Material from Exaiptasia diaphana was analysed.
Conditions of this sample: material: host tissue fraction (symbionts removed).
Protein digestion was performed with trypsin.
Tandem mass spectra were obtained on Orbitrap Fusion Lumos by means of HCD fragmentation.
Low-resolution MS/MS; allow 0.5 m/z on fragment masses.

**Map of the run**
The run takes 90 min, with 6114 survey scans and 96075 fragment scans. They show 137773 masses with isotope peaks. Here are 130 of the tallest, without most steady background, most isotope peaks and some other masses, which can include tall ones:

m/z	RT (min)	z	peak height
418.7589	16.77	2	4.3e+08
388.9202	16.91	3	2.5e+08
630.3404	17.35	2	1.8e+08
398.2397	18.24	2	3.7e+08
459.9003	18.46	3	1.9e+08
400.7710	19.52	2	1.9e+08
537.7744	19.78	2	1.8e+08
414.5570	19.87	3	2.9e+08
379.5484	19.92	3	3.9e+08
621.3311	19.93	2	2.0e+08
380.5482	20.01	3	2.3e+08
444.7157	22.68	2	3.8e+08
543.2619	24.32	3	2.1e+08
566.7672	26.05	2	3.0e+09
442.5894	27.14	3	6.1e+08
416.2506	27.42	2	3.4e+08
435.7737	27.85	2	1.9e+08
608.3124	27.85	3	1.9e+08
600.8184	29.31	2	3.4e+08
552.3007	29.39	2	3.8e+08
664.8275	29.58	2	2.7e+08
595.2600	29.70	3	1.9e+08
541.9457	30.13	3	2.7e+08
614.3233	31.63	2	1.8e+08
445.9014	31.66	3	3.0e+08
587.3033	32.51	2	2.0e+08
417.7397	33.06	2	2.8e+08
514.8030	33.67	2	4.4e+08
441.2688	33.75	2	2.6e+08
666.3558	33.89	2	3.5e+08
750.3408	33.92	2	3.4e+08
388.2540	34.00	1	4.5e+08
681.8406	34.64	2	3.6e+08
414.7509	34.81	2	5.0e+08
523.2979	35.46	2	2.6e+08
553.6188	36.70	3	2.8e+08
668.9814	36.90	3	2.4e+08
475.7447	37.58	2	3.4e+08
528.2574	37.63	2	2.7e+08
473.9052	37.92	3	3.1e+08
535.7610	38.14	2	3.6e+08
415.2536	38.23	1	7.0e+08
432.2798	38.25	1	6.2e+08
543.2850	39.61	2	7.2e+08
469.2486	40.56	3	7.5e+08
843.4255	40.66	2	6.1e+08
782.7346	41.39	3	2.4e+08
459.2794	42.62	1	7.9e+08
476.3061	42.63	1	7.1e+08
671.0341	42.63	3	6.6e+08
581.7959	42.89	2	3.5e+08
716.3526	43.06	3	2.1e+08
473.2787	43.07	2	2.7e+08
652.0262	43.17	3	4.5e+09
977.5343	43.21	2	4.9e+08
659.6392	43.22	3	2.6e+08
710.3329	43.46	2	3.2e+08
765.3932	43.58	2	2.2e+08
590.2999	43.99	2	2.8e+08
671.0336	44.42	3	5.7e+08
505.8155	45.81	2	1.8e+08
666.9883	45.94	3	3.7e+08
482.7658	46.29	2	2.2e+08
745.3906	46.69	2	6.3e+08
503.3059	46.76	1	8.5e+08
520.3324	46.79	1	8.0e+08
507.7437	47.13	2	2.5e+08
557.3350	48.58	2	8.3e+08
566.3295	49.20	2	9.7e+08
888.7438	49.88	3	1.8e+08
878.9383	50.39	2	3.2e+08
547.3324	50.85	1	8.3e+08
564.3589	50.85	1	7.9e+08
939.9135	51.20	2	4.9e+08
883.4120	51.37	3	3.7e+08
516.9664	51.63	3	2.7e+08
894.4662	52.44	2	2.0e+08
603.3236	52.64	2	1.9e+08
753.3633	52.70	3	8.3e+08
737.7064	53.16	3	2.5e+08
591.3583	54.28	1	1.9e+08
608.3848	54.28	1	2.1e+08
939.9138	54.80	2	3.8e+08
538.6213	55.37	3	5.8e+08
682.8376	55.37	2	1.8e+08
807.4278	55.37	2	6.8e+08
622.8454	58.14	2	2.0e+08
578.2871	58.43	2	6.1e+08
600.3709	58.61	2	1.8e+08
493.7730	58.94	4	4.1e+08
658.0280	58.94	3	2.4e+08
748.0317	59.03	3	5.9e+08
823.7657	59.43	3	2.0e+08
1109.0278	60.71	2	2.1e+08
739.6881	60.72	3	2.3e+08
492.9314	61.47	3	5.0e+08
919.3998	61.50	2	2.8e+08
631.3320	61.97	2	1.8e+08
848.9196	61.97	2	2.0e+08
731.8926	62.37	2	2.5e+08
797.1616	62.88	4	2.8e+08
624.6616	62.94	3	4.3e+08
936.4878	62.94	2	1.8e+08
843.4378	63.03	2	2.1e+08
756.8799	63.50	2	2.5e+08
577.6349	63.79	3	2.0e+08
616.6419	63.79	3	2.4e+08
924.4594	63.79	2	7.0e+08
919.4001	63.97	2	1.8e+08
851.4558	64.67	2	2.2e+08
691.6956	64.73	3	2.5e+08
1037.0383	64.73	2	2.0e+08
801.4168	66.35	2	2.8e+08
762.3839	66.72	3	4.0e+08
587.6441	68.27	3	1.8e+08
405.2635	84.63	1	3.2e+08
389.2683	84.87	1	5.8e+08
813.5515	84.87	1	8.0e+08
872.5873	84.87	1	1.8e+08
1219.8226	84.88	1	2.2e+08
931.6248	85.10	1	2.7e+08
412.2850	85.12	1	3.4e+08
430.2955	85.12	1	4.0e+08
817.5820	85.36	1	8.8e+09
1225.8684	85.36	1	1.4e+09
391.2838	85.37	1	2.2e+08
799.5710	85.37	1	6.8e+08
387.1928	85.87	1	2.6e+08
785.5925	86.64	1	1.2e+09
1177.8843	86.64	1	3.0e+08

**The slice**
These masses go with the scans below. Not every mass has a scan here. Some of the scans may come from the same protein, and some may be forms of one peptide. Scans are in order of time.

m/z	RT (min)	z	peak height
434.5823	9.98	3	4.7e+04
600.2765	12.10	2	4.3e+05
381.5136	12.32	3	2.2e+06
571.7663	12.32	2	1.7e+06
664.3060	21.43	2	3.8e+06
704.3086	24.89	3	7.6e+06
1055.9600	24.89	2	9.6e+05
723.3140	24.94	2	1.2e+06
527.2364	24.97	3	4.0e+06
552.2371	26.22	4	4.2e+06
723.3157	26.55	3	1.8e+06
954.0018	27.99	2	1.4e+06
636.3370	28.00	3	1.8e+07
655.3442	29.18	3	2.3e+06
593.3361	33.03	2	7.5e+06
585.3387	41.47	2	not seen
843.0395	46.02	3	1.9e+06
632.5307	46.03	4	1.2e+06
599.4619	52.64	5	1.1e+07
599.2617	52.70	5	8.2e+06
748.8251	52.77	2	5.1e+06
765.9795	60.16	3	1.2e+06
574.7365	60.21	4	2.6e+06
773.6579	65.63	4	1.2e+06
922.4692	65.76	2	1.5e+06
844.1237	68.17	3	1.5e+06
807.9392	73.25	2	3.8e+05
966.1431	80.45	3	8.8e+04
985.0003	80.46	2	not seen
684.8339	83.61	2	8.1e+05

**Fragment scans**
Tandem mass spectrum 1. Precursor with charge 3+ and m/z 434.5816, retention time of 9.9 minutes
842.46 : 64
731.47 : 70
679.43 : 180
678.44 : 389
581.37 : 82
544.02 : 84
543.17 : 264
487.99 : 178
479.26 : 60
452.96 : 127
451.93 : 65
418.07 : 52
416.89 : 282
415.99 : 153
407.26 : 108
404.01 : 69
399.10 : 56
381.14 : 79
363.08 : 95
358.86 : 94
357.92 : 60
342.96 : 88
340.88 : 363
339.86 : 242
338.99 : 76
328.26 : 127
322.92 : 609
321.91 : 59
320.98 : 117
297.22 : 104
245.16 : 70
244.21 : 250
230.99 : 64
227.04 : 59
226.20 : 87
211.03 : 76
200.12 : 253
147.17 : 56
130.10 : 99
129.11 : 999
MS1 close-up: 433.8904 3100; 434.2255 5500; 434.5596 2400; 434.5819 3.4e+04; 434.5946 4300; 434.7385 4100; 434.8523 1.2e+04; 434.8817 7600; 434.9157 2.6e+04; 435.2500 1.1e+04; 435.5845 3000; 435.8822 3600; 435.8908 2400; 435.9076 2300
Proposed sequence: AKQPAKPAEHPK (0.99)
Source protein: H15 domain-containing protein (A0A913Y1C2)
Peak identities:
- 129.11: y1-H2O
- 147.17: y1
- 200.12: b2
- 226.20: y2-H2O
- 244.21: y2
- 328.26: b3
- 339.86: y6(2+)
- 381.14: y3
- 404.01: y7(2+)
- 407.26: b4-H2O
- 487.99: y9(2+)
- 581.37: y5
- 678.44: y6
- 679.43: y6 13C

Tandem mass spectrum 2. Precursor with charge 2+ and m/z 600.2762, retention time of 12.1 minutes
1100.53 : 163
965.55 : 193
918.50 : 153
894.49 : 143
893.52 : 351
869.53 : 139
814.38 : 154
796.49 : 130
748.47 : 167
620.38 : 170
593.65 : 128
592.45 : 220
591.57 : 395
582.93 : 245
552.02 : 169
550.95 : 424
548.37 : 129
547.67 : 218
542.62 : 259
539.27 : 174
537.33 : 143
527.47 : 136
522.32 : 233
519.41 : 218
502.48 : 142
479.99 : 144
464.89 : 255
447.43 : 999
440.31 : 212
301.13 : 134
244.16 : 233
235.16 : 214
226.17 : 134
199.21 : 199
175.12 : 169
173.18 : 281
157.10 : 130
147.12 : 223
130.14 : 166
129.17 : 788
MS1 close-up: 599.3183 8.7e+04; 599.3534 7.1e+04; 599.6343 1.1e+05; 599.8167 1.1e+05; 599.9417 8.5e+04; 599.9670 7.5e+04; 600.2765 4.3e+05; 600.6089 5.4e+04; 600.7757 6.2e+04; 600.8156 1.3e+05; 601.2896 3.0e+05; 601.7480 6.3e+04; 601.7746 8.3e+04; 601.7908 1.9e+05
Proposed sequence: VGDNC[+57.0215]DVH[+57.0215]VK (0.75)
Source protein: H15 domain-containing protein (A0A913Y1C2), if the peptide is right
Peak identities:
- 129.17: a2
- 147.12: y1
- 157.10: b2
- 244.16: a3
- 440.31: y3
- 464.89: y7(2+)
- 522.32: y4-NH3 or y8(2+)
- 527.47: b9(2+)
- 539.27: y4
- 550.95: y9(2+)
- 591.57: prec-H2O(2+)
- 814.38: y6
- 1100.53: y9

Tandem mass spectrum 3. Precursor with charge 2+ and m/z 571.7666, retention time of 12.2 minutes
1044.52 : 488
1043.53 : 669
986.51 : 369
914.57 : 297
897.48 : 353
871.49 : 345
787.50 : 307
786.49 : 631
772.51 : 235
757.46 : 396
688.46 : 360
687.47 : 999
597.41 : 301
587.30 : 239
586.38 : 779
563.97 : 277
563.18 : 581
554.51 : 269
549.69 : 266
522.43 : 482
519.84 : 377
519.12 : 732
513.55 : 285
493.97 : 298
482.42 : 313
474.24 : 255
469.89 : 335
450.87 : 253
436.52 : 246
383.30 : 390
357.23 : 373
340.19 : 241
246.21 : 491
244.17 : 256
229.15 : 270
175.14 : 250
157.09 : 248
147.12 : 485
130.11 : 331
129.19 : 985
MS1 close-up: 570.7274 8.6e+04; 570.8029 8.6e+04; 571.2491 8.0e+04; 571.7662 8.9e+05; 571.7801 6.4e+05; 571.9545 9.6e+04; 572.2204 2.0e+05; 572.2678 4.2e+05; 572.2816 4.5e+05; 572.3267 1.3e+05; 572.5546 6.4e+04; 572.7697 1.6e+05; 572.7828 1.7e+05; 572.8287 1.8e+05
Proposed sequence: VGDNC[+57.0215]DVHVK (0.99)
Source protein: H15 domain-containing protein (A0A913Y1C2)
Peak identities:
- 129.19: a2
- 147.12: y1
- 157.09: b2
- 229.15: y2-NH3
- 244.17: a3
- 246.21: y2
- 383.30: y3
- 436.52: y7(2+)
- 482.42: y4
- 493.97: y8(2+)
- 522.43: y9(2+)
- 563.18: prec-H2O(2+)
- 597.41: y5
- 757.46: y6
- 871.49: y7
- 897.48: b8
- 986.51: y8
- 1043.53: y9
- 1044.52: y9 13C

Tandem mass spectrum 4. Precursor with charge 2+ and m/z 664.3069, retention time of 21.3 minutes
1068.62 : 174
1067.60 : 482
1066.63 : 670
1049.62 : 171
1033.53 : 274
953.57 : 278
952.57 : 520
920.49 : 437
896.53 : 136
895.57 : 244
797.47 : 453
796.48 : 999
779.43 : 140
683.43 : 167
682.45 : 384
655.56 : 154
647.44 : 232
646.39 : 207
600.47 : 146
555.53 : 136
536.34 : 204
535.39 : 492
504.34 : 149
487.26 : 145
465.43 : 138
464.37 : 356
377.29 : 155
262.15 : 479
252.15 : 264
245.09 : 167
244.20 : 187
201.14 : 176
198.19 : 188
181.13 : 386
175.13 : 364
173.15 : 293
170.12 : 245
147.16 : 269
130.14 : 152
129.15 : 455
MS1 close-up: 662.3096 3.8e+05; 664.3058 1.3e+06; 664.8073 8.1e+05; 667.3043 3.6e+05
Proposed sequence: NM[+15.9949]NGVNFASTTR (0.99)
Source protein: cathepsin X (A0A913X340)
Peak identities:
- 175.13: y1
- 244.20: b2-H2O
- 262.15: b2
- 377.29: y3
- 464.37: y4
- 465.43: y4 13C
- 504.34: a5
- 535.39: y5
- 536.34: y5 13C
- 646.39: b6
- 655.56: prec-H2O(2+)
- 682.45: y6
- 683.43: y6 13C
- 779.43: y7-NH3
- 796.48: y7
- 797.47: y7 13C
- 895.57: y8
- 896.53: y8 13C
- 952.57: y9
- 953.57: y9 13C
- 1049.62: y10-NH3
- 1066.63: y10
- 1067.60: y10 13C

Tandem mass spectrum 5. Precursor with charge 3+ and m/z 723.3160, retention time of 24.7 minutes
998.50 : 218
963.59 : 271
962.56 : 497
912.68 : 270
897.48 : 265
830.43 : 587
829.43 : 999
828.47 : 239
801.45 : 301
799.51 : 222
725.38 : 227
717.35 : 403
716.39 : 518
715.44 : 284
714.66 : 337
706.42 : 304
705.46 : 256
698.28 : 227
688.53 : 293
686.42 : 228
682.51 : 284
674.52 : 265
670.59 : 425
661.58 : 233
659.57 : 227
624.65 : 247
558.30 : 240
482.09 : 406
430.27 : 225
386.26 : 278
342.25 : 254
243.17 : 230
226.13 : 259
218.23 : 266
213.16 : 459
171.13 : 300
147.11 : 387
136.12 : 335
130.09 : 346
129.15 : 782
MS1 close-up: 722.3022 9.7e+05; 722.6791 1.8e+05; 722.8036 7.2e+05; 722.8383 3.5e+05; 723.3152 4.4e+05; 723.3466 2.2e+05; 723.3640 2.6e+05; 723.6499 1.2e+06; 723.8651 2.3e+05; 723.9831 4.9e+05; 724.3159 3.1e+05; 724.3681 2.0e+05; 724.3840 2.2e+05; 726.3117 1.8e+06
Proposed sequence: [+57.0215]-YAHETGIPDETC[+57.0215]NNYQAK (0.45); or YAH[+57.0215]ETGIPDETC[+57.0215]NNYQAK (0.25)
Localization is not certain.
Source protein: cathepsin X (A0A913X340), if the peptide is right
Peak identities (best match):
- 129.15: y1-H2O
- 136.12: Y immonium
- 147.11: y1
- 218.23: y2
- 558.30: b4
- 661.58: y11-H2O(2+)
- 670.59: y11(2+)
- 698.28: b6-H2O
- 716.39: b6 or b12(2+)
- 829.43: b7
- 897.48: y7
- 998.50: y8

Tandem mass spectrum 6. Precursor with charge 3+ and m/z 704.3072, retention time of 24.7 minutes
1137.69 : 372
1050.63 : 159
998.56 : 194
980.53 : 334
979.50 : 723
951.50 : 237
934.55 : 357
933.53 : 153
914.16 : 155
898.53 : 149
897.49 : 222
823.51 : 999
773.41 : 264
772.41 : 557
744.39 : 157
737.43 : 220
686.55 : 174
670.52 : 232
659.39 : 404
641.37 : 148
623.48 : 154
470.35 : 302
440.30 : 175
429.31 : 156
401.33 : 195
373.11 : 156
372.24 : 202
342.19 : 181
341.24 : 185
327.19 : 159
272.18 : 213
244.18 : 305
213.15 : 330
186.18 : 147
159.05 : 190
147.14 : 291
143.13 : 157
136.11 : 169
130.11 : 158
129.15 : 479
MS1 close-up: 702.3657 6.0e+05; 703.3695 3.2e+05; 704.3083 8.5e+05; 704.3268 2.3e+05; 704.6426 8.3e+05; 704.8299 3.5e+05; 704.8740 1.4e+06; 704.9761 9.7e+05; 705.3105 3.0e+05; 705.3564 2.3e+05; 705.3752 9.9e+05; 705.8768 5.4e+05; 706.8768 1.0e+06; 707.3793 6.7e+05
Proposed sequence: YAHETGIPDETC[+57.0215]NNYQAK (0.90)
Source protein: cathepsin X (A0A913X340)
Peak identities:
- 129.15: y1-H2O
- 136.11: Y immonium
- 147.14: y1
- 372.24: b3
- 623.48: y5
- 641.37: b6-H2O
- 659.39: b6
- 670.52: y11(2+)
- 737.43: y6
- 744.39: a7
- 772.41: b7
- 773.41: b7 13C
- 897.49: y7
- 898.53: y7 13C
- 998.56: y8

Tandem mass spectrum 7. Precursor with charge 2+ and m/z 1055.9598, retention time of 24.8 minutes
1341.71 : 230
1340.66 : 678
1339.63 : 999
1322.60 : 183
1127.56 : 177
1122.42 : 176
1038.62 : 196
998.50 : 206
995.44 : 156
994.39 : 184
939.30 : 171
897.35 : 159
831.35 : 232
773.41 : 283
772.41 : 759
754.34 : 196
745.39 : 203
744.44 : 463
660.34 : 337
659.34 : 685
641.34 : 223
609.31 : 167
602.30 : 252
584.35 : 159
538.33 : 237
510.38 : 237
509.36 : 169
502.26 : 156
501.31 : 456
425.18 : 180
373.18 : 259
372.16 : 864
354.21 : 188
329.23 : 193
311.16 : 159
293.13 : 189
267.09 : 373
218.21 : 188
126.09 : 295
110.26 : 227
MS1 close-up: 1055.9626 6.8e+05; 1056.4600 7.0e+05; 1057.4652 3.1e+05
The same neutral mass as scan 6, at another charge and at about the same time. Recurring here: that scan's b3, b6, b7, y7 and y8.
Proposed sequence: YAHETGIPDETC[+57.0215]NNYQAK (0.99)
Source protein: cathepsin X (A0A913X340)
Peak identities:
- 110.26: H immonium
- 218.21: y2
- 329.23: y3-NH3
- 354.21: b3-H2O
- 372.16: b3
- 373.18: b3 13C
- 501.31: b4
- 502.26: b4 13C
- 509.36: y4
- 584.35: b5-H2O
- 602.30: b5
- 641.34: b6-H2O
- 659.34: b6
- 660.34: b6 13C
- 744.44: a7
- 754.34: b7-H2O
- 772.41: b7
- 773.41: b7 13C
- 897.35: y7
- 998.50: y8
- 1127.56: y9
- 1322.60: y11-NH3
- 1339.63: y11
- 1340.66: y11 13C

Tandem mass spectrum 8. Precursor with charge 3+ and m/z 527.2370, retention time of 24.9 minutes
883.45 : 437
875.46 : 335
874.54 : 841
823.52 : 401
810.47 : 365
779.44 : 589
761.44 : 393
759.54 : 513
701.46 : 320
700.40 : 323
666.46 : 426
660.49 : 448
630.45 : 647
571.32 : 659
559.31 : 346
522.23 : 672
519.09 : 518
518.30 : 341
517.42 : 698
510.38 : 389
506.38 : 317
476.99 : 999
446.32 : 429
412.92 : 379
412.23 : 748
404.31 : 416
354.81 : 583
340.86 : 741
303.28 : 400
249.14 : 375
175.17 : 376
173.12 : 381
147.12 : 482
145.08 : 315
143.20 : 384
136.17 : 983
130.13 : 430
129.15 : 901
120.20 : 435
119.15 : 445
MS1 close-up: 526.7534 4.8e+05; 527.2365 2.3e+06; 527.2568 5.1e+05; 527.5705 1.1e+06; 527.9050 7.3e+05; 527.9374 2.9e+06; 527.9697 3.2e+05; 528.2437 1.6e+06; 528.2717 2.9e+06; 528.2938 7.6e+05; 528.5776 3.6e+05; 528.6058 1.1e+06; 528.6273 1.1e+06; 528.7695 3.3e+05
Proposed sequence: TC[+57.0215]SGGYANGEHWIK (0.60)
Source protein: VWFC domain-containing protein (A0A913X5Q7), if the peptide is right
Peak identities:
- 129.15: y1-H2O
- 136.17: Y immonium
- 147.12: y1
- 446.32: y3
- 559.31: y9(2+)
- 883.45: y7

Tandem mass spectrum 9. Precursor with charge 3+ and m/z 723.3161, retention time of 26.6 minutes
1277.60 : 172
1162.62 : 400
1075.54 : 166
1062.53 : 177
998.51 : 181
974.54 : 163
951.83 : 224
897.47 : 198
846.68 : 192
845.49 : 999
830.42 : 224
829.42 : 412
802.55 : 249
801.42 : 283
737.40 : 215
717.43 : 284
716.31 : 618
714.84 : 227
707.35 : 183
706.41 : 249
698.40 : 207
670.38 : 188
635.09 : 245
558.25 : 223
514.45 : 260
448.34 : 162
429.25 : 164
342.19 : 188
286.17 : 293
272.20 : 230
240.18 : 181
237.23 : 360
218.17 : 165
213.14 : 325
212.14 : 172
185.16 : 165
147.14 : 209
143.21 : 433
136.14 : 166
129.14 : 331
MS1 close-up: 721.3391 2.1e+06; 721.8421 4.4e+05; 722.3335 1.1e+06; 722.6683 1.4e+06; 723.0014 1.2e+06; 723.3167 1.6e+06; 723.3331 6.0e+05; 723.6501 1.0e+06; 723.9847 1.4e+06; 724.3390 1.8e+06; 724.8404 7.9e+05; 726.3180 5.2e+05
Compared with scan 7, this peptide measures about 57.02 Da heavier. Recurring here: that scan's y2, y7 and y8. Shifted by that mass: scan 7's b3 to 429.25, b4 to 558.25, b7 to 829.42.
Proposed sequence: [+57.0215]-YAHETGIPDETC[+57.0215]NNYQAK (0.65); or YAH[+57.0215]ETGIPDETC[+57.0215]NNYQAK (0.20)
Localization is not certain.
Source protein: cathepsin X (A0A913X340)
Peak identities (best match):
- 129.14: y1-H2O
- 136.14: Y immonium
- 147.14: y1
- 218.17: y2
- 429.25: b3
- 558.25: b4
- 670.38: y11(2+)
- 698.40: b6-H2O
- 716.31: b6 or b12(2+)
- 737.40: y6
- 801.42: a7
- 829.42: b7
- 897.47: y7
- 974.54: y17(2+)
- 998.51: y8

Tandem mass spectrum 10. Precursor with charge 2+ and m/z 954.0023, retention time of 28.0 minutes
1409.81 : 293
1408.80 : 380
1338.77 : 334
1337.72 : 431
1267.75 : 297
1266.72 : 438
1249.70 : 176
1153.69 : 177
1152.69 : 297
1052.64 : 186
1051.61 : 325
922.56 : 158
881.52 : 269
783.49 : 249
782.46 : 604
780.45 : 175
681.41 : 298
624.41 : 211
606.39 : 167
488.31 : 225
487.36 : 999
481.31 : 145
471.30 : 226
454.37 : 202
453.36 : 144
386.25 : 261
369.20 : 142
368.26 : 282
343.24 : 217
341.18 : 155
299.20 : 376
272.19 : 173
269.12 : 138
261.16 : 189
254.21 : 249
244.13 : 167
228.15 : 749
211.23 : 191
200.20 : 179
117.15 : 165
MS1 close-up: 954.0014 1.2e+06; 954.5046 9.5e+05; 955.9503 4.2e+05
Proposed sequence: VQASLAANTVAVTGHPENK (0.99)
Source protein: Transcription factor BTF3 (A0A913X1K3)
Peak identities:
- 200.20: a2
- 211.23: b2-NH3
- 228.15: b2
- 244.13: y2-NH3
- 261.16: y2
- 299.20: b3
- 368.26: b4-H2O
- 386.25: b4
- 471.30: a5
- 481.31: b5-H2O
- 487.36: y4
- 488.31: y4 13C
- 606.39: y5-H2O
- 624.41: y5 or b7-NH3
- 681.41: y6
- 782.46: y7
- 783.49: y7 13C
- 881.52: y8
- 1051.61: y10
- 1052.64: y10 13C
- 1152.69: y11
- 1153.69: y11 13C
- 1249.70: y12-NH3
- 1266.72: y12
- 1267.75: y12 13C
- 1337.72: y13
- 1338.77: y13 13C
- 1408.80: y14
- 1409.81: y14 13C

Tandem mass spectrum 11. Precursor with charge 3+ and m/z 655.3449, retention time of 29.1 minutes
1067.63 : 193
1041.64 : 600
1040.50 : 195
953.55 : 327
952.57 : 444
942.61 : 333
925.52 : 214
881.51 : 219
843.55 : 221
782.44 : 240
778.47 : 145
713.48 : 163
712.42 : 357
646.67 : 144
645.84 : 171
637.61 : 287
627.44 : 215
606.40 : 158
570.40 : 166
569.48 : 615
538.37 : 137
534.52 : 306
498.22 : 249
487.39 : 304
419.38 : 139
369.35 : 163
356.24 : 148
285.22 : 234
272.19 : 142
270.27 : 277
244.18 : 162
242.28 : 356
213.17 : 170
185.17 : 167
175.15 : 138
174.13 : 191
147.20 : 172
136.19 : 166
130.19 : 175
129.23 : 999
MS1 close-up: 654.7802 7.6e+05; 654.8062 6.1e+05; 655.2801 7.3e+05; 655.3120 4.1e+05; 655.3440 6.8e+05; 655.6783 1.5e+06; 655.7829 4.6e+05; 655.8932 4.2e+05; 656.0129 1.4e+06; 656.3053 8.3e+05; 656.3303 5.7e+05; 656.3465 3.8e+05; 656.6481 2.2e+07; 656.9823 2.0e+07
Proposed sequence: [+57.0215]-VQASLAANTVAVTGHPENK (0.40)
Source protein: Transcription factor BTF3 (A0A913X1K3), if the peptide is right
Peak identities:
- 129.23: a1 or y1-H2O
- 147.20: y1
- 244.18: y2-NH3 or y4(2+)
- 285.22: b2
- 356.24: b3
- 487.39: y4
- 538.37: b5-H2O
- 606.40: y5-H2O
- 627.44: b6
- 782.44: y7
- 843.55: b17-H2O(2+)
- 881.51: y8
- 952.57: y9
- 953.55: y9 13C

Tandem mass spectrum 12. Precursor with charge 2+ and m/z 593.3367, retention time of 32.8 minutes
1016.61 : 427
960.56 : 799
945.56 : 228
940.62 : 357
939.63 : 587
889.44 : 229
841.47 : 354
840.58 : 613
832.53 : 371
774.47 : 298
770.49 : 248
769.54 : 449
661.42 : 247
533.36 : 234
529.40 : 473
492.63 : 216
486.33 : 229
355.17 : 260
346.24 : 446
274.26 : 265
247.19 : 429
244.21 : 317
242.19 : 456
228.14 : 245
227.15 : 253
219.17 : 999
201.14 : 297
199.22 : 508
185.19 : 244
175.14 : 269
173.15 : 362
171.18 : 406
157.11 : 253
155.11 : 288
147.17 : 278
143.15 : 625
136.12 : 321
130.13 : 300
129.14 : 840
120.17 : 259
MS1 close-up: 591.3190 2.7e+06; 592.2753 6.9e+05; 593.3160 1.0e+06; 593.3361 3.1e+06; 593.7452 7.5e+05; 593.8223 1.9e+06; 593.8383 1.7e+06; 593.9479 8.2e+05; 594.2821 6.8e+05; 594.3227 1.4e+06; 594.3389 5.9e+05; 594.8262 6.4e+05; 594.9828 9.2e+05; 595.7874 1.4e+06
Proposed sequence: M[+15.9949]VVAGLLNQPK (0.99)
Source protein: H15 domain-containing protein (A0A913Y1C2)
Peak identities:
- 120.17: a1
- 129.14: y1-H2O
- 147.17: y1
- 219.17: a2
- 227.15: y2-NH3
- 244.21: y2
- 247.19: b2
- 346.24: b3
- 355.17: y3-NH3
- 486.33: y4
- 769.54: y7
- 770.49: y7 13C
- 840.58: y8
- 841.47: y8 13C
- 939.63: y9
- 940.62: y9 13C

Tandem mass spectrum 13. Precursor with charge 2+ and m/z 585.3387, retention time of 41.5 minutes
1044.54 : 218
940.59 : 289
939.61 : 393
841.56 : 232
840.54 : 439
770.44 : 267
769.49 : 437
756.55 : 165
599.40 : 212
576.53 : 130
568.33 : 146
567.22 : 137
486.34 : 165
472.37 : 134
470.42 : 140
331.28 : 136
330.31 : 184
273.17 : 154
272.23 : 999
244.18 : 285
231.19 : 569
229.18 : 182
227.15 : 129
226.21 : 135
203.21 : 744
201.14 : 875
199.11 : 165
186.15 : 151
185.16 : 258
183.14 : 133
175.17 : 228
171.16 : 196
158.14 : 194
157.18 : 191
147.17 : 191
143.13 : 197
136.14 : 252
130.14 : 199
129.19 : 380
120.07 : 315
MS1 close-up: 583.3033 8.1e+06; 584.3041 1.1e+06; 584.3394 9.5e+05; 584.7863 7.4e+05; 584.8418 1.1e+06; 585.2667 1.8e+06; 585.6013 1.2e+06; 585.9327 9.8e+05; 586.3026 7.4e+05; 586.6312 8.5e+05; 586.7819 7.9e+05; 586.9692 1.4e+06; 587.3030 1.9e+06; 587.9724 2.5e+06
Against scan 12, the neutral mass is about 16.00 Da lighter. Shared peaks include scan 12's y1, y2, y4, y7, y8 and y9. Shifted by that mass: that scan's b2 to 231.19, b3 to 330.31.
Proposed sequence: MVVAGLLNQPK (0.99)
Source protein: H15 domain-containing protein (A0A913Y1C2)
Peak identities:
- 129.19: y1-H2O
- 147.17: y1
- 203.21: a2
- 226.21: y2-H2O
- 231.19: b2
- 244.18: y2
- 330.31: b3
- 470.42: y9(2+)
- 486.34: y4
- 576.53: prec-H2O(2+)
- 599.40: y5
- 769.49: y7
- 770.44: y7 13C
- 840.54: y8
- 841.56: y8 13C
- 939.61: y9
- 940.59: y9 13C

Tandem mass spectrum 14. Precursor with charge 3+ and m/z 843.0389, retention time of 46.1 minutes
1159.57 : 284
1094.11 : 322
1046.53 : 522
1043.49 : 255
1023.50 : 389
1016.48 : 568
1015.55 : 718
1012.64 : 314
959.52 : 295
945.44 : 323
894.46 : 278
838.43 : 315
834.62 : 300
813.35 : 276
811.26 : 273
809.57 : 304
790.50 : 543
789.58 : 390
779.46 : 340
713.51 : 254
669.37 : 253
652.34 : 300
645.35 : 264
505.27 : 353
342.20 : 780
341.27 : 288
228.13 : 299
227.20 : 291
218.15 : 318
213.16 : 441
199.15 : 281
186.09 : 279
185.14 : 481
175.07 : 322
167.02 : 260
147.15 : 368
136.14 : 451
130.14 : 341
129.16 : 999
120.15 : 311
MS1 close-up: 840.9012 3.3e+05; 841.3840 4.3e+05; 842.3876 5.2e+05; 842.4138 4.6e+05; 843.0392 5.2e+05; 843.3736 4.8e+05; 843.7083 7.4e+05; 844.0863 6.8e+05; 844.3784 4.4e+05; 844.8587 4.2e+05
Proposed sequence: DPEYYQNPDKFDPEHFSAEAK (0.90)
Source protein: Cytochrome P450 (A0A913YMU0)
Peak identities:
- 120.15: F immonium
- 129.16: y1-H2O
- 136.14: Y immonium
- 147.15: y1
- 185.14: a2
- 213.16: b2
- 218.15: y2
- 342.20: b3
- 505.27: b4 or y5
- 652.34: y6
- 789.58: y7
- 809.57: y14(2+)
- 1015.55: y9
- 1016.48: y9 13C
- 1046.53: b17-H2O(2+)

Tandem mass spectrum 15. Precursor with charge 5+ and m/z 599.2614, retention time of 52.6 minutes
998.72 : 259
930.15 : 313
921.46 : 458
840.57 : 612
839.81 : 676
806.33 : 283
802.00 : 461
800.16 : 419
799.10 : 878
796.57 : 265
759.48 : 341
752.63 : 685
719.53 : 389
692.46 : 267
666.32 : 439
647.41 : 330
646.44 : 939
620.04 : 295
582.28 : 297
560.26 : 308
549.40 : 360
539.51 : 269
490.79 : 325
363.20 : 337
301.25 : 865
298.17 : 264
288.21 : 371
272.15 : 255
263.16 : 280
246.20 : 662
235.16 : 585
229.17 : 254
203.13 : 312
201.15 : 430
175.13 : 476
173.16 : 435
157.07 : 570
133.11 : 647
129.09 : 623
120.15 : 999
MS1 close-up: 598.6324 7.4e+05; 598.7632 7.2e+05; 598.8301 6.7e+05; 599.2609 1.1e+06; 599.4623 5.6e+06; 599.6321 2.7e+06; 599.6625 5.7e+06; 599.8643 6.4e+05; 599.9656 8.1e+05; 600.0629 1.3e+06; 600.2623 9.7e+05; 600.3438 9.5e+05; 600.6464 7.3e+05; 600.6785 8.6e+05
Proposed sequence: SDC[+57.0215]IDFVC[+57.0215]HFDPFDC[+57.0215]PHKTQGQPGK (0.99)
Source protein: VWFC domain-containing protein (A0A913X5Q7)
Peak identities:
- 120.15: F immonium
- 129.09: y1-H2O
- 175.13: a2
- 203.13: b2
- 301.25: y3
- 363.20: b3
- 539.51: y10(2+)
- 666.32: y17(3+)
- 719.53: y18(3+)
- 752.63: y19(3+)
- 799.10: y14(2+)
- 839.81: y21(3+)
- 930.15: y16(2+)
- 998.72: y17(2+)

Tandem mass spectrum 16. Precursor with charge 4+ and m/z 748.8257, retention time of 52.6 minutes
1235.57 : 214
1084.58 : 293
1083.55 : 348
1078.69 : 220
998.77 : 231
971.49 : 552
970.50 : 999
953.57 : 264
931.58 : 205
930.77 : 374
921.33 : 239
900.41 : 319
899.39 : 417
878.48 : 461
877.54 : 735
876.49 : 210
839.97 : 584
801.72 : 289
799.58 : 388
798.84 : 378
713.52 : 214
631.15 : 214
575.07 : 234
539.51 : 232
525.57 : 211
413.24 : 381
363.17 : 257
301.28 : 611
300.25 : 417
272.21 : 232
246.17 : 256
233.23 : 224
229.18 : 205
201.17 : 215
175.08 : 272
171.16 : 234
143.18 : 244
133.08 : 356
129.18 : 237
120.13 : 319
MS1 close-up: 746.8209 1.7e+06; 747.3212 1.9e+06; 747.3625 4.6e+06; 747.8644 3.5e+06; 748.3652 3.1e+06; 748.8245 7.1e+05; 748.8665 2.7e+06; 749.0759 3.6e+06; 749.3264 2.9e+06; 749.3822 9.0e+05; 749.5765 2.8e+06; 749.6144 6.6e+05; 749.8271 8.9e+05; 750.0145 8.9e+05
The same neutral mass as scan 15, at another charge and at about the same time. The peaks in common include scan 15's b3, y3, y10(2+), y14(2+), y17(2+) and y21(3+).
Proposed sequence: SDC[+57.0215]IDFVC[+57.0215]HFDPFDC[+57.0215]PHKTQGQPGK (0.90)
Source protein: VWFC domain-containing protein (A0A913X5Q7)
Peak identities:
- 120.13: F immonium
- 129.18: y1-H2O
- 175.08: a2
- 301.28: y3
- 363.17: b3
- 539.51: y10(2+)
- 798.84: y14(2+)
- 801.72: y20(3+)
- 839.97: y21(3+)
- 877.54: y22(3+)
- 930.77: b23(3+) or y23(3+)
- 998.77: y17(2+)
- 1078.69: y18(2+)

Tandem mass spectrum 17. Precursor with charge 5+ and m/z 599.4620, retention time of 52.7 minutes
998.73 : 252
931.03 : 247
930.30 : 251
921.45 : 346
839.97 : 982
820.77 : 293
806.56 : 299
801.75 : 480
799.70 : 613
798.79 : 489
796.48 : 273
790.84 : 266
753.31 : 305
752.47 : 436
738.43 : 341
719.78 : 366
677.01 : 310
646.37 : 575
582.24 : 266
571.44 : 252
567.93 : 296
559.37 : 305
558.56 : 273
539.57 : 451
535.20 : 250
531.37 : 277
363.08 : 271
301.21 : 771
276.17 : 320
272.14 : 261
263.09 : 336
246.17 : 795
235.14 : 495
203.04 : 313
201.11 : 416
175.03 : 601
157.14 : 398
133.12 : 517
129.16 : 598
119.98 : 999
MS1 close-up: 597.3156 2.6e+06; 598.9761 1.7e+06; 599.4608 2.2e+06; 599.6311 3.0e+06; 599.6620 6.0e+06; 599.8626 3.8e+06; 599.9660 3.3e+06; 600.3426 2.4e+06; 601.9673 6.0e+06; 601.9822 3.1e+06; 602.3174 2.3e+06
Proposed sequence: SDC[+57.0215]IDFVC[+57.0215]HFDPFDC[+57.0215]PHKTQGQPGK via the M+1 peak (0.99)
Source protein: VWFC domain-containing protein (A0A913X5Q7)
Peak identities:
- 119.98: F immonium
- 129.16: y1-H2O
- 175.03: a2
- 203.04: b2
- 301.21: y3
- 363.08: b3
- 539.57: y10(2+)
- 567.93: b9(2+)
- 571.44: y15(3+)
- 677.01: y12(2+)
- 738.43: b6 or b12-H2O(2+)
- 752.47: y19(3+)
- 798.79: y14(2+)
- 801.75: y20(3+)
- 820.77: b13(2+)
- 839.97: y21(3+)
- 930.30: y16(2+)
- 931.03: y23(3+)
- 998.73: y17(2+)

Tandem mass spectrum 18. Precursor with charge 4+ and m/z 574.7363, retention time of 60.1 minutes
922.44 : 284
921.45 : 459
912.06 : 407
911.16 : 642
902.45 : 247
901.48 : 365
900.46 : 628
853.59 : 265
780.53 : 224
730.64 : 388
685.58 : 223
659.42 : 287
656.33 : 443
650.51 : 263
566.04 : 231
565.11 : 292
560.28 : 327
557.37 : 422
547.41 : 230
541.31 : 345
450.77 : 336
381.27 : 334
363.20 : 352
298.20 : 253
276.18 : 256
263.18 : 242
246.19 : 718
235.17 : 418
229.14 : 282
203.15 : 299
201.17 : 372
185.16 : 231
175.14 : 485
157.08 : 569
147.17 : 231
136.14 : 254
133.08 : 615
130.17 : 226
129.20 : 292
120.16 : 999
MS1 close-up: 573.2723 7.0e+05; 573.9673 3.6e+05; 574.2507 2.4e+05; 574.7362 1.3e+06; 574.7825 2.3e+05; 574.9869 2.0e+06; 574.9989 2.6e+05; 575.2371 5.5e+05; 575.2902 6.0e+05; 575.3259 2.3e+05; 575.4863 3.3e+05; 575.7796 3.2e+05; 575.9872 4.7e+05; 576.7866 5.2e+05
Relative to scan 15, the neutral mass is about 696.35 Da lighter. The peaks in common include scan 15's b2 and b3. Moved by the same mass, divided by the ion's charge: scan 15's y14(2+) to 450.77 (y7(2+) here), y17(2+) to 650.51 (y10(2+) here).
Proposed sequence: SDC[+57.0215]IDFVC[+57.0215]HFDPFDC[+57.0215]PHK (0.99)
Source protein: VWFC domain-containing protein (A0A913X5Q7)
Peak identities:
- 120.16: F immonium
- 129.20: y1-H2O
- 147.17: y1
- 175.14: a2
- 185.16: b2-H2O
- 203.15: b2
- 363.20: b3
- 381.27: y3
- 450.77: y7(2+)
- 541.31: y4
- 650.51: y10(2+)
- 656.33: y5
- 730.64: y11(2+)
- 853.59: y13(2+)
- 900.46: y7
- 901.48: y7 13C
- 911.16: y14(2+)

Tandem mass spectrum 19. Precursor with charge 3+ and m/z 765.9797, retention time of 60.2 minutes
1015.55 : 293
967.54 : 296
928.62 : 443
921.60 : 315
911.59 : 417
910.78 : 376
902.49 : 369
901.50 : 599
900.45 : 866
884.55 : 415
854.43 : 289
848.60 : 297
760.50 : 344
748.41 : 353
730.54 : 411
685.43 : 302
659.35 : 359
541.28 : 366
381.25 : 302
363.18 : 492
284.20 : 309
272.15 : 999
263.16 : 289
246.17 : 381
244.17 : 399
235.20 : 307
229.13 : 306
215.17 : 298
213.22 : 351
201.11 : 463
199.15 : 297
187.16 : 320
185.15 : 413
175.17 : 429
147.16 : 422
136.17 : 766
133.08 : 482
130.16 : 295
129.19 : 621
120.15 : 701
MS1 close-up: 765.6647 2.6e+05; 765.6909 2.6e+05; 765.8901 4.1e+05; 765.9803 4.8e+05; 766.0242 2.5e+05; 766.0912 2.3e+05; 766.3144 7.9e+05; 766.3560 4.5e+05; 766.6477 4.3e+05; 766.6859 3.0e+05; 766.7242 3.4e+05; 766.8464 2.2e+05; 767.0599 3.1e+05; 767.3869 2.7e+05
The same neutral mass as scan 18, at another charge and at about the same time. Shared peaks include that scan's b3, y1, y3, y4, y7, y11(2+) and y14(2+).
Proposed sequence: SDC[+57.0215]IDFVC[+57.0215]HFDPFDC[+57.0215]PHK (0.99)
Source protein: VWFC domain-containing protein (A0A913X5Q7)
Peak identities:
- 120.15: F immonium
- 129.19: y1-H2O
- 147.16: y1
- 175.17: a2
- 284.20: y2
- 363.18: b3
- 381.25: y3
- 541.28: y4
- 730.54: y11(2+)
- 900.45: y7
- 901.50: y7 13C
- 910.78: y14(2+)
- 967.54: y15(2+)
- 1015.55: y8

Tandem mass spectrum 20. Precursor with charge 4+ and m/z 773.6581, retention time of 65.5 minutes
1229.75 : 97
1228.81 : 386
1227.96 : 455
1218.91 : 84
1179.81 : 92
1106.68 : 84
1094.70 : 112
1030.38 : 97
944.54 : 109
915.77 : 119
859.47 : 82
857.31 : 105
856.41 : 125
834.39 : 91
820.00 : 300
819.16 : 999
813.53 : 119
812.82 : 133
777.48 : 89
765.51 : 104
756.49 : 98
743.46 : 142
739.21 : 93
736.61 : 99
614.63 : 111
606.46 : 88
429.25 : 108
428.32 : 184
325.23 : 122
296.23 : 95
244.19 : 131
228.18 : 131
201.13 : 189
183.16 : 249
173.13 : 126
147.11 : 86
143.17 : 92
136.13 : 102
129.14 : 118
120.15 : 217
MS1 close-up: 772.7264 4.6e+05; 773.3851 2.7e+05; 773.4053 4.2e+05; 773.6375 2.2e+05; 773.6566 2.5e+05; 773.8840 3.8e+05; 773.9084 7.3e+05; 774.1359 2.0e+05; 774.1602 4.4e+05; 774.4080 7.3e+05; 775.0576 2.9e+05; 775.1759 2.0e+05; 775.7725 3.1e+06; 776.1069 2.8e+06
Proposed sequence: LSINPIPGIEEVNMIKDDGTVIHFTNPK (0.90)
Source protein: Transcription factor BTF3 (A0A913X1K3)
Peak identities:
- 120.15: F immonium
- 129.14: y1-H2O
- 147.11: y1
- 173.13: a2
- 183.16: b2-H2O
- 201.13: b2
- 244.19: y2
- 296.23: b3-H2O
- 428.32: b4
- 606.46: y5
- 736.61: y13(2+)
- 743.46: y6
- 819.16: y22(3+)
- 856.41: y7
- 915.77: y16(2+)
- 1227.96: y22(2+)

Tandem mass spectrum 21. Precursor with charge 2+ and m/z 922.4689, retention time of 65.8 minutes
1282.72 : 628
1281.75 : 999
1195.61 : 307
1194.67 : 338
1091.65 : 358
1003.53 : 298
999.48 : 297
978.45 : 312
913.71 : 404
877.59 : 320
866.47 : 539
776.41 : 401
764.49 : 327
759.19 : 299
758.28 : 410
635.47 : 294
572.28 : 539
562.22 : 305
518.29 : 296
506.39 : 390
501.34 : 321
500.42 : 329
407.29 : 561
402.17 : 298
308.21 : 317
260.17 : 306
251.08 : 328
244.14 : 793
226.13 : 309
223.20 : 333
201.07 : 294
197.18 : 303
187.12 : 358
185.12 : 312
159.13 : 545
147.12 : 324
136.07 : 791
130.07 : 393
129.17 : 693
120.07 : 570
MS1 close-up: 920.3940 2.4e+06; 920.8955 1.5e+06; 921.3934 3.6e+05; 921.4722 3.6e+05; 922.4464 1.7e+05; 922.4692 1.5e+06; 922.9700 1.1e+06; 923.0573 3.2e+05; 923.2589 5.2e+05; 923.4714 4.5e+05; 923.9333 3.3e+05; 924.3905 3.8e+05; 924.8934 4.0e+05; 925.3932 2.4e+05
Proposed sequence: VGSYGVSDTTLEEVFLK (0.99)
Source protein: ATP-binding cassette sub-family A member 1 (A0A913YNB4)
Peak identities:
- 120.07: F immonium
- 129.17: a2
- 136.07: Y immonium
- 147.12: y1
- 226.13: b3-H2O
- 244.14: b3
- 260.17: y2
- 407.29: y3 or b4
- 506.39: y4
- 635.47: y5
- 764.49: y6
- 866.47: b9
- 877.59: y7
- 913.71: prec-H2O(2+)
- 978.45: y8
- 1194.67: y10
- 1195.61: y10 13C
- 1281.75: y11
- 1282.72: y11 13C

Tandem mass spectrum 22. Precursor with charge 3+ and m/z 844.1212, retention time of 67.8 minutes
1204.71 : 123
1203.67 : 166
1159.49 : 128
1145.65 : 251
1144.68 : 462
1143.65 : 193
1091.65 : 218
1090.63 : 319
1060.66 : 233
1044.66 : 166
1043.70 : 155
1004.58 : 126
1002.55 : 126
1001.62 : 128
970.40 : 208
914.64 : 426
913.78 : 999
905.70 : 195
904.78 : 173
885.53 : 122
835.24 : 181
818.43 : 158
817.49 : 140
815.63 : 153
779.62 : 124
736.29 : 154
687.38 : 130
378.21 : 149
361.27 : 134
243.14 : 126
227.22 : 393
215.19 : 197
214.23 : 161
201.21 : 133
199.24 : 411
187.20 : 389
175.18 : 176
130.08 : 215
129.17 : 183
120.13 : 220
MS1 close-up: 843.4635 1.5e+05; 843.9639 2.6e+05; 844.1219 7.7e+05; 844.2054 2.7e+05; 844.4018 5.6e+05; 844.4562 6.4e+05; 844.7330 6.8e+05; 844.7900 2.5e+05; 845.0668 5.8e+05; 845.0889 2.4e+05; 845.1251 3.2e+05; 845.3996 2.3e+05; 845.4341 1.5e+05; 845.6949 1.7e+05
Proposed sequence: TITEM[+15.9949]LPGILNQLGSESLSNLKR (0.90)
Source protein: Transcription factor BTF3 (A0A913X1K3)
Peak identities:
- 175.18: y1
- 187.20: a2
- 215.19: b2
- 687.38: b6-H2O
- 817.49: y7
- 904.78: y17-H2O(2+)
- 913.78: y17(2+)
- 970.40: y18(2+)
- 1043.70: y19(2+)
- 1090.63: y10
- 1091.65: y10 13C
- 1203.67: y11
- 1204.71: y11 13C

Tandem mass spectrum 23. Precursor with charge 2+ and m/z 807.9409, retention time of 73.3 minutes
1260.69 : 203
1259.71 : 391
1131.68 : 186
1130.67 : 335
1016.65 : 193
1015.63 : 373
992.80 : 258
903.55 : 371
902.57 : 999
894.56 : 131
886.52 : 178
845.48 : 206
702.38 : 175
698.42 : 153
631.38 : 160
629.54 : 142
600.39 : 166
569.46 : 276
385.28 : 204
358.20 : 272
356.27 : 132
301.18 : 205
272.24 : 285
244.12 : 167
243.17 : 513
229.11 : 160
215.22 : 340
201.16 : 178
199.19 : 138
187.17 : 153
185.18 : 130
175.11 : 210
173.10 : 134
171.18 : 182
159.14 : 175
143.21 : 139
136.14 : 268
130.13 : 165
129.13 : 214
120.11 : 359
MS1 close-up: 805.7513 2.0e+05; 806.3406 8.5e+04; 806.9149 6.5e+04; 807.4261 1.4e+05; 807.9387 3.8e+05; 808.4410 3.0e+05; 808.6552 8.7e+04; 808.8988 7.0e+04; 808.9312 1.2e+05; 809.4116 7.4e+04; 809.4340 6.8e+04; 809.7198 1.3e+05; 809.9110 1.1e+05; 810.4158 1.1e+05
Proposed sequence: EIIEDIGFEAILPR (0.99)
Source protein: P-type Cu(+) transporter (A0A913YQL3)
Peak identities:
- 120.11: F immonium
- 175.11: y1
- 215.22: a2
- 243.17: b2
- 272.24: y2
- 356.27: b3
- 385.28: y3
- 569.46: y5
- 600.39: b5
- 698.42: y6
- 845.48: y7
- 902.57: y8
- 903.55: y8 13C
- 1015.63: y9
- 1016.65: y9 13C
- 1130.67: y10
- 1131.68: y10 13C
- 1259.71: y11
- 1260.69: y11 13C

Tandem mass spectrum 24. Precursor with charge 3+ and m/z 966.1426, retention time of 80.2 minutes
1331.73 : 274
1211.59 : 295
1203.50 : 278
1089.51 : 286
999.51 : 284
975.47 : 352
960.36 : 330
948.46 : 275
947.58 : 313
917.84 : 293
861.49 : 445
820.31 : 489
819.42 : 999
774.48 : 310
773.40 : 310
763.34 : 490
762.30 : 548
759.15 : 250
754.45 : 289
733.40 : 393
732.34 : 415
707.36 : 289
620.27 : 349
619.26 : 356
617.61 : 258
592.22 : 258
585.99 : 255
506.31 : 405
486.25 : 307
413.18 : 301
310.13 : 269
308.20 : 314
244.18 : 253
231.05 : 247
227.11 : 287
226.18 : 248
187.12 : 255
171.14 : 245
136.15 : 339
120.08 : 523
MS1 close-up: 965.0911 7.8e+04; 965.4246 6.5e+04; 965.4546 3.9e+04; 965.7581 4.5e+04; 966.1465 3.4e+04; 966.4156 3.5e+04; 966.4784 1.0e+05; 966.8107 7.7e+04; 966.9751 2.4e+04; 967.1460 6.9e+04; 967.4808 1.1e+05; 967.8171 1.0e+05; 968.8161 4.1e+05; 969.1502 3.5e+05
Proposed sequence: VVTDYLSLM[+15.9949]QLASQGADLNELIC[+57.0215]NGR (0.90)
Source protein: ATP-binding cassette sub-family A member 1 (A0A913YNB4)
Peak identities:
- 136.15: Y immonium
- 171.14: a2
- 310.13: y5(2+)
- 506.31: y4
- 619.26: y5
- 732.34: y6
- 861.49: y7
- 960.36: prec-H2O(3+)
- 975.47: y8
- 1203.50: y10
- 1331.73: y12

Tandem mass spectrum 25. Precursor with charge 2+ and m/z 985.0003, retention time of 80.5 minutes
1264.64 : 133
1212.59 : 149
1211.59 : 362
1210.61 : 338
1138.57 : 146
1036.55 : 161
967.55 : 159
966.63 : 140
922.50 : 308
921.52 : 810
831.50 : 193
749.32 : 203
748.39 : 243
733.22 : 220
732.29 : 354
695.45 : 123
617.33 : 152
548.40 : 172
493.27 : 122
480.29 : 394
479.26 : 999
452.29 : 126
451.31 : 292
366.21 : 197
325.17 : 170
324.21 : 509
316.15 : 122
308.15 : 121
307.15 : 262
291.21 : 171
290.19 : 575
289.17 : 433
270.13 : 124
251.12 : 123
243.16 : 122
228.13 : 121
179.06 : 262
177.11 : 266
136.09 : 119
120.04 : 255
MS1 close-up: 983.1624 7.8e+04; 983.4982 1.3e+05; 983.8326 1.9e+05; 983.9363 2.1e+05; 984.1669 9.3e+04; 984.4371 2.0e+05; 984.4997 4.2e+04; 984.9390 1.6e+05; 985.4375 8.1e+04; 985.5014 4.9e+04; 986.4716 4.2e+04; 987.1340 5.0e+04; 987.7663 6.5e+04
Proposed sequence: SYLEVLDLDPEFPLYR (0.99)
Source protein: Protein farnesyltransferase subunit beta (A0A913XJS7)
Peak identities:
- 120.04: F immonium
- 136.09: Y immonium
- 251.12: b2
- 451.31: y3
- 493.27: b4
- 548.40: y4
- 695.45: y5
- 921.52: y7
- 922.50: y7 13C
- 1036.55: y8
- 1264.64: y10

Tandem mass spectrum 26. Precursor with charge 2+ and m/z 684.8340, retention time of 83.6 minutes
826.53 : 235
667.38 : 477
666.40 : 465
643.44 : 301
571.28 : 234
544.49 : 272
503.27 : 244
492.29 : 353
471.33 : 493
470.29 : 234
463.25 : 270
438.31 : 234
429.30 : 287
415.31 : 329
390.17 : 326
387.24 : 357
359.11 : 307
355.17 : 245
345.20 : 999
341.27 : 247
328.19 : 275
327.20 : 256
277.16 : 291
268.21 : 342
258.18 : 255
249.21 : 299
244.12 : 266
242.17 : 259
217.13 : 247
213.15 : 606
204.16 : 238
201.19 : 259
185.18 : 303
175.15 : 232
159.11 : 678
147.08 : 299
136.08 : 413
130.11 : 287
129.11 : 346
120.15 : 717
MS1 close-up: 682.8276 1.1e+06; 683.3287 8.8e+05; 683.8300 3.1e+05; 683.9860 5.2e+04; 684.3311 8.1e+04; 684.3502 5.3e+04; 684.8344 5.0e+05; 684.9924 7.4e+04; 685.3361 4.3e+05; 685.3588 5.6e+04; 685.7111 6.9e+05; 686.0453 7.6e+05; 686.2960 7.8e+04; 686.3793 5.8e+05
Proposed sequence: LYWFPGLFPDN (0.60)
Source protein: Vacuolar-sorting protein SNF8 (A0A913WPL5), if the peptide is right
Peak identities:
- 120.15: F immonium
- 136.08: Y immonium
- 159.11: W immonium
- 249.21: a2
- 277.16: b2
- 327.20: y3-H2O
- 328.19: y3-NH3
- 345.20: y3
- 463.25: b3
- 492.29: y4

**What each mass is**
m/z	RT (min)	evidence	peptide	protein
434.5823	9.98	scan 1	AKQPAKPAEHPK	H15 domain-containing protein (A0A913Y1C2)
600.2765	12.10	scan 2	VGDNC[+57.0215]DVH[+57.0215]VK (uncertain)	H15 domain-containing protein (A0A913Y1C2), if the peptide is right
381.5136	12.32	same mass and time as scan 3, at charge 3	VGDNC[+57.0215]DVHVK	H15 domain-containing protein (A0A913Y1C2)
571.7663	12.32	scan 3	VGDNC[+57.0215]DVHVK	H15 domain-containing protein (A0A913Y1C2)
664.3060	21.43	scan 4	NM[+15.9949]NGVNFASTTR	cathepsin X (A0A913X340)
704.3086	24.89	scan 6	YAHETGIPDETC[+57.0215]NNYQAK	cathepsin X (A0A913X340)
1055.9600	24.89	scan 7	YAHETGIPDETC[+57.0215]NNYQAK	cathepsin X (A0A913X340)
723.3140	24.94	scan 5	[+57.0215]-YAHETGIPDETC[+57.0215]NNYQAK (only a guess)	cathepsin X (A0A913X340), if the peptide is right
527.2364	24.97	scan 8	TC[+57.0215]SGGYANGEHWIK (uncertain)	VWFC domain-containing protein (A0A913X5Q7), if the peptide is right
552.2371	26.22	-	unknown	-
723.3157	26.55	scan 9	[+57.0215]-YAHETGIPDETC[+57.0215]NNYQAK (site uncertain)	cathepsin X (A0A913X340)
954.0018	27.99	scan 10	VQASLAANTVAVTGHPENK	Transcription factor BTF3 (A0A913X1K3)
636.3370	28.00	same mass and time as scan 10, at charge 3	VQASLAANTVAVTGHPENK	Transcription factor BTF3 (A0A913X1K3)
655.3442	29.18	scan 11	[+57.0215]-VQASLAANTVAVTGHPENK (only a guess)	Transcription factor BTF3 (A0A913X1K3), if the peptide is right
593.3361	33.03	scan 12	M[+15.9949]VVAGLLNQPK	H15 domain-containing protein (A0A913Y1C2)
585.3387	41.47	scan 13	MVVAGLLNQPK	H15 domain-containing protein (A0A913Y1C2)
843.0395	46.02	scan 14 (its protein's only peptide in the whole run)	DPEYYQNPDKFDPEHFSAEAK	Cytochrome P450 (A0A913YMU0) (rests on one peptide)
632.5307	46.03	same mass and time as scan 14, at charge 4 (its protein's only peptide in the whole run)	DPEYYQNPDKFDPEHFSAEAK	Cytochrome P450 (A0A913YMU0) (rests on one peptide)
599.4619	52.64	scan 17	SDC[+57.0215]IDFVC[+57.0215]HFDPFDC[+57.0215]PHKTQGQPGK via the M+1 peak	VWFC domain-containing protein (A0A913X5Q7)
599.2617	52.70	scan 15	SDC[+57.0215]IDFVC[+57.0215]HFDPFDC[+57.0215]PHKTQGQPGK	VWFC domain-containing protein (A0A913X5Q7)
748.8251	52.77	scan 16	SDC[+57.0215]IDFVC[+57.0215]HFDPFDC[+57.0215]PHKTQGQPGK	VWFC domain-containing protein (A0A913X5Q7)
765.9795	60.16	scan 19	SDC[+57.0215]IDFVC[+57.0215]HFDPFDC[+57.0215]PHK	VWFC domain-containing protein (A0A913X5Q7)
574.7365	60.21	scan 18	SDC[+57.0215]IDFVC[+57.0215]HFDPFDC[+57.0215]PHK	VWFC domain-containing protein (A0A913X5Q7)
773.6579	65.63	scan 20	LSINPIPGIEEVNMIKDDGTVIHFTNPK	Transcription factor BTF3 (A0A913X1K3)
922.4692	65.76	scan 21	VGSYGVSDTTLEEVFLK	ATP-binding cassette sub-family A member 1 (A0A913YNB4)
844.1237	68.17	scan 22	TITEM[+15.9949]LPGILNQLGSESLSNLKR	Transcription factor BTF3 (A0A913X1K3)
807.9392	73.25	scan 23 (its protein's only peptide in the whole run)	EIIEDIGFEAILPR	P-type Cu(+) transporter (A0A913YQL3) (rests on one peptide)
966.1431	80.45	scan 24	VVTDYLSLM[+15.9949]QLASQGADLNELIC[+57.0215]NGR	ATP-binding cassette sub-family A member 1 (A0A913YNB4)
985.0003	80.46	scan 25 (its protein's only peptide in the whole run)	SYLEVLDLDPEFPLYR	Protein farnesyltransferase subunit beta (A0A913XJS7) (rests on one peptide)
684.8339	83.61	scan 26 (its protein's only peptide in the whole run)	LYWFPGLFPDN (uncertain)	Vacuolar-sorting protein SNF8 (A0A913WPL5), if the peptide is right (rests on one peptide)

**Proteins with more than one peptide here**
- Scans 1, 3, 12 and 13: 3 peptides of H15 domain-containing protein (A0A913Y1C2). These scans cover residues 9-20, 53-62 and 68-78 of its 182 residues. Scan 2 may belong here too.
- Scans 4, 6, 7 and 9: 2 peptides of cathepsin X (A0A913X340). These scans cover residues 63-74 and 136-153 of its 296 residues. Scan 5 may belong here too.
- Scans 10, 20 and 22: 3 peptides of Transcription factor BTF3 (A0A913X1K3). These scans cover residues 46-115 of its 157 residues. Scan 11 may belong here too.
- Scans 15, 16, 17, 18 and 19: 2 peptides of VWFC domain-containing protein (A0A913X5Q7). These scans cover residues 62-86 of its 197 residues. Scan 8 may belong here too.
- Scans 21 and 24: 2 peptides of ATP-binding cassette sub-family A member 1 (A0A913YNB4). These scans cover residues 353-378 and 1447-1463 of its 2430 residues.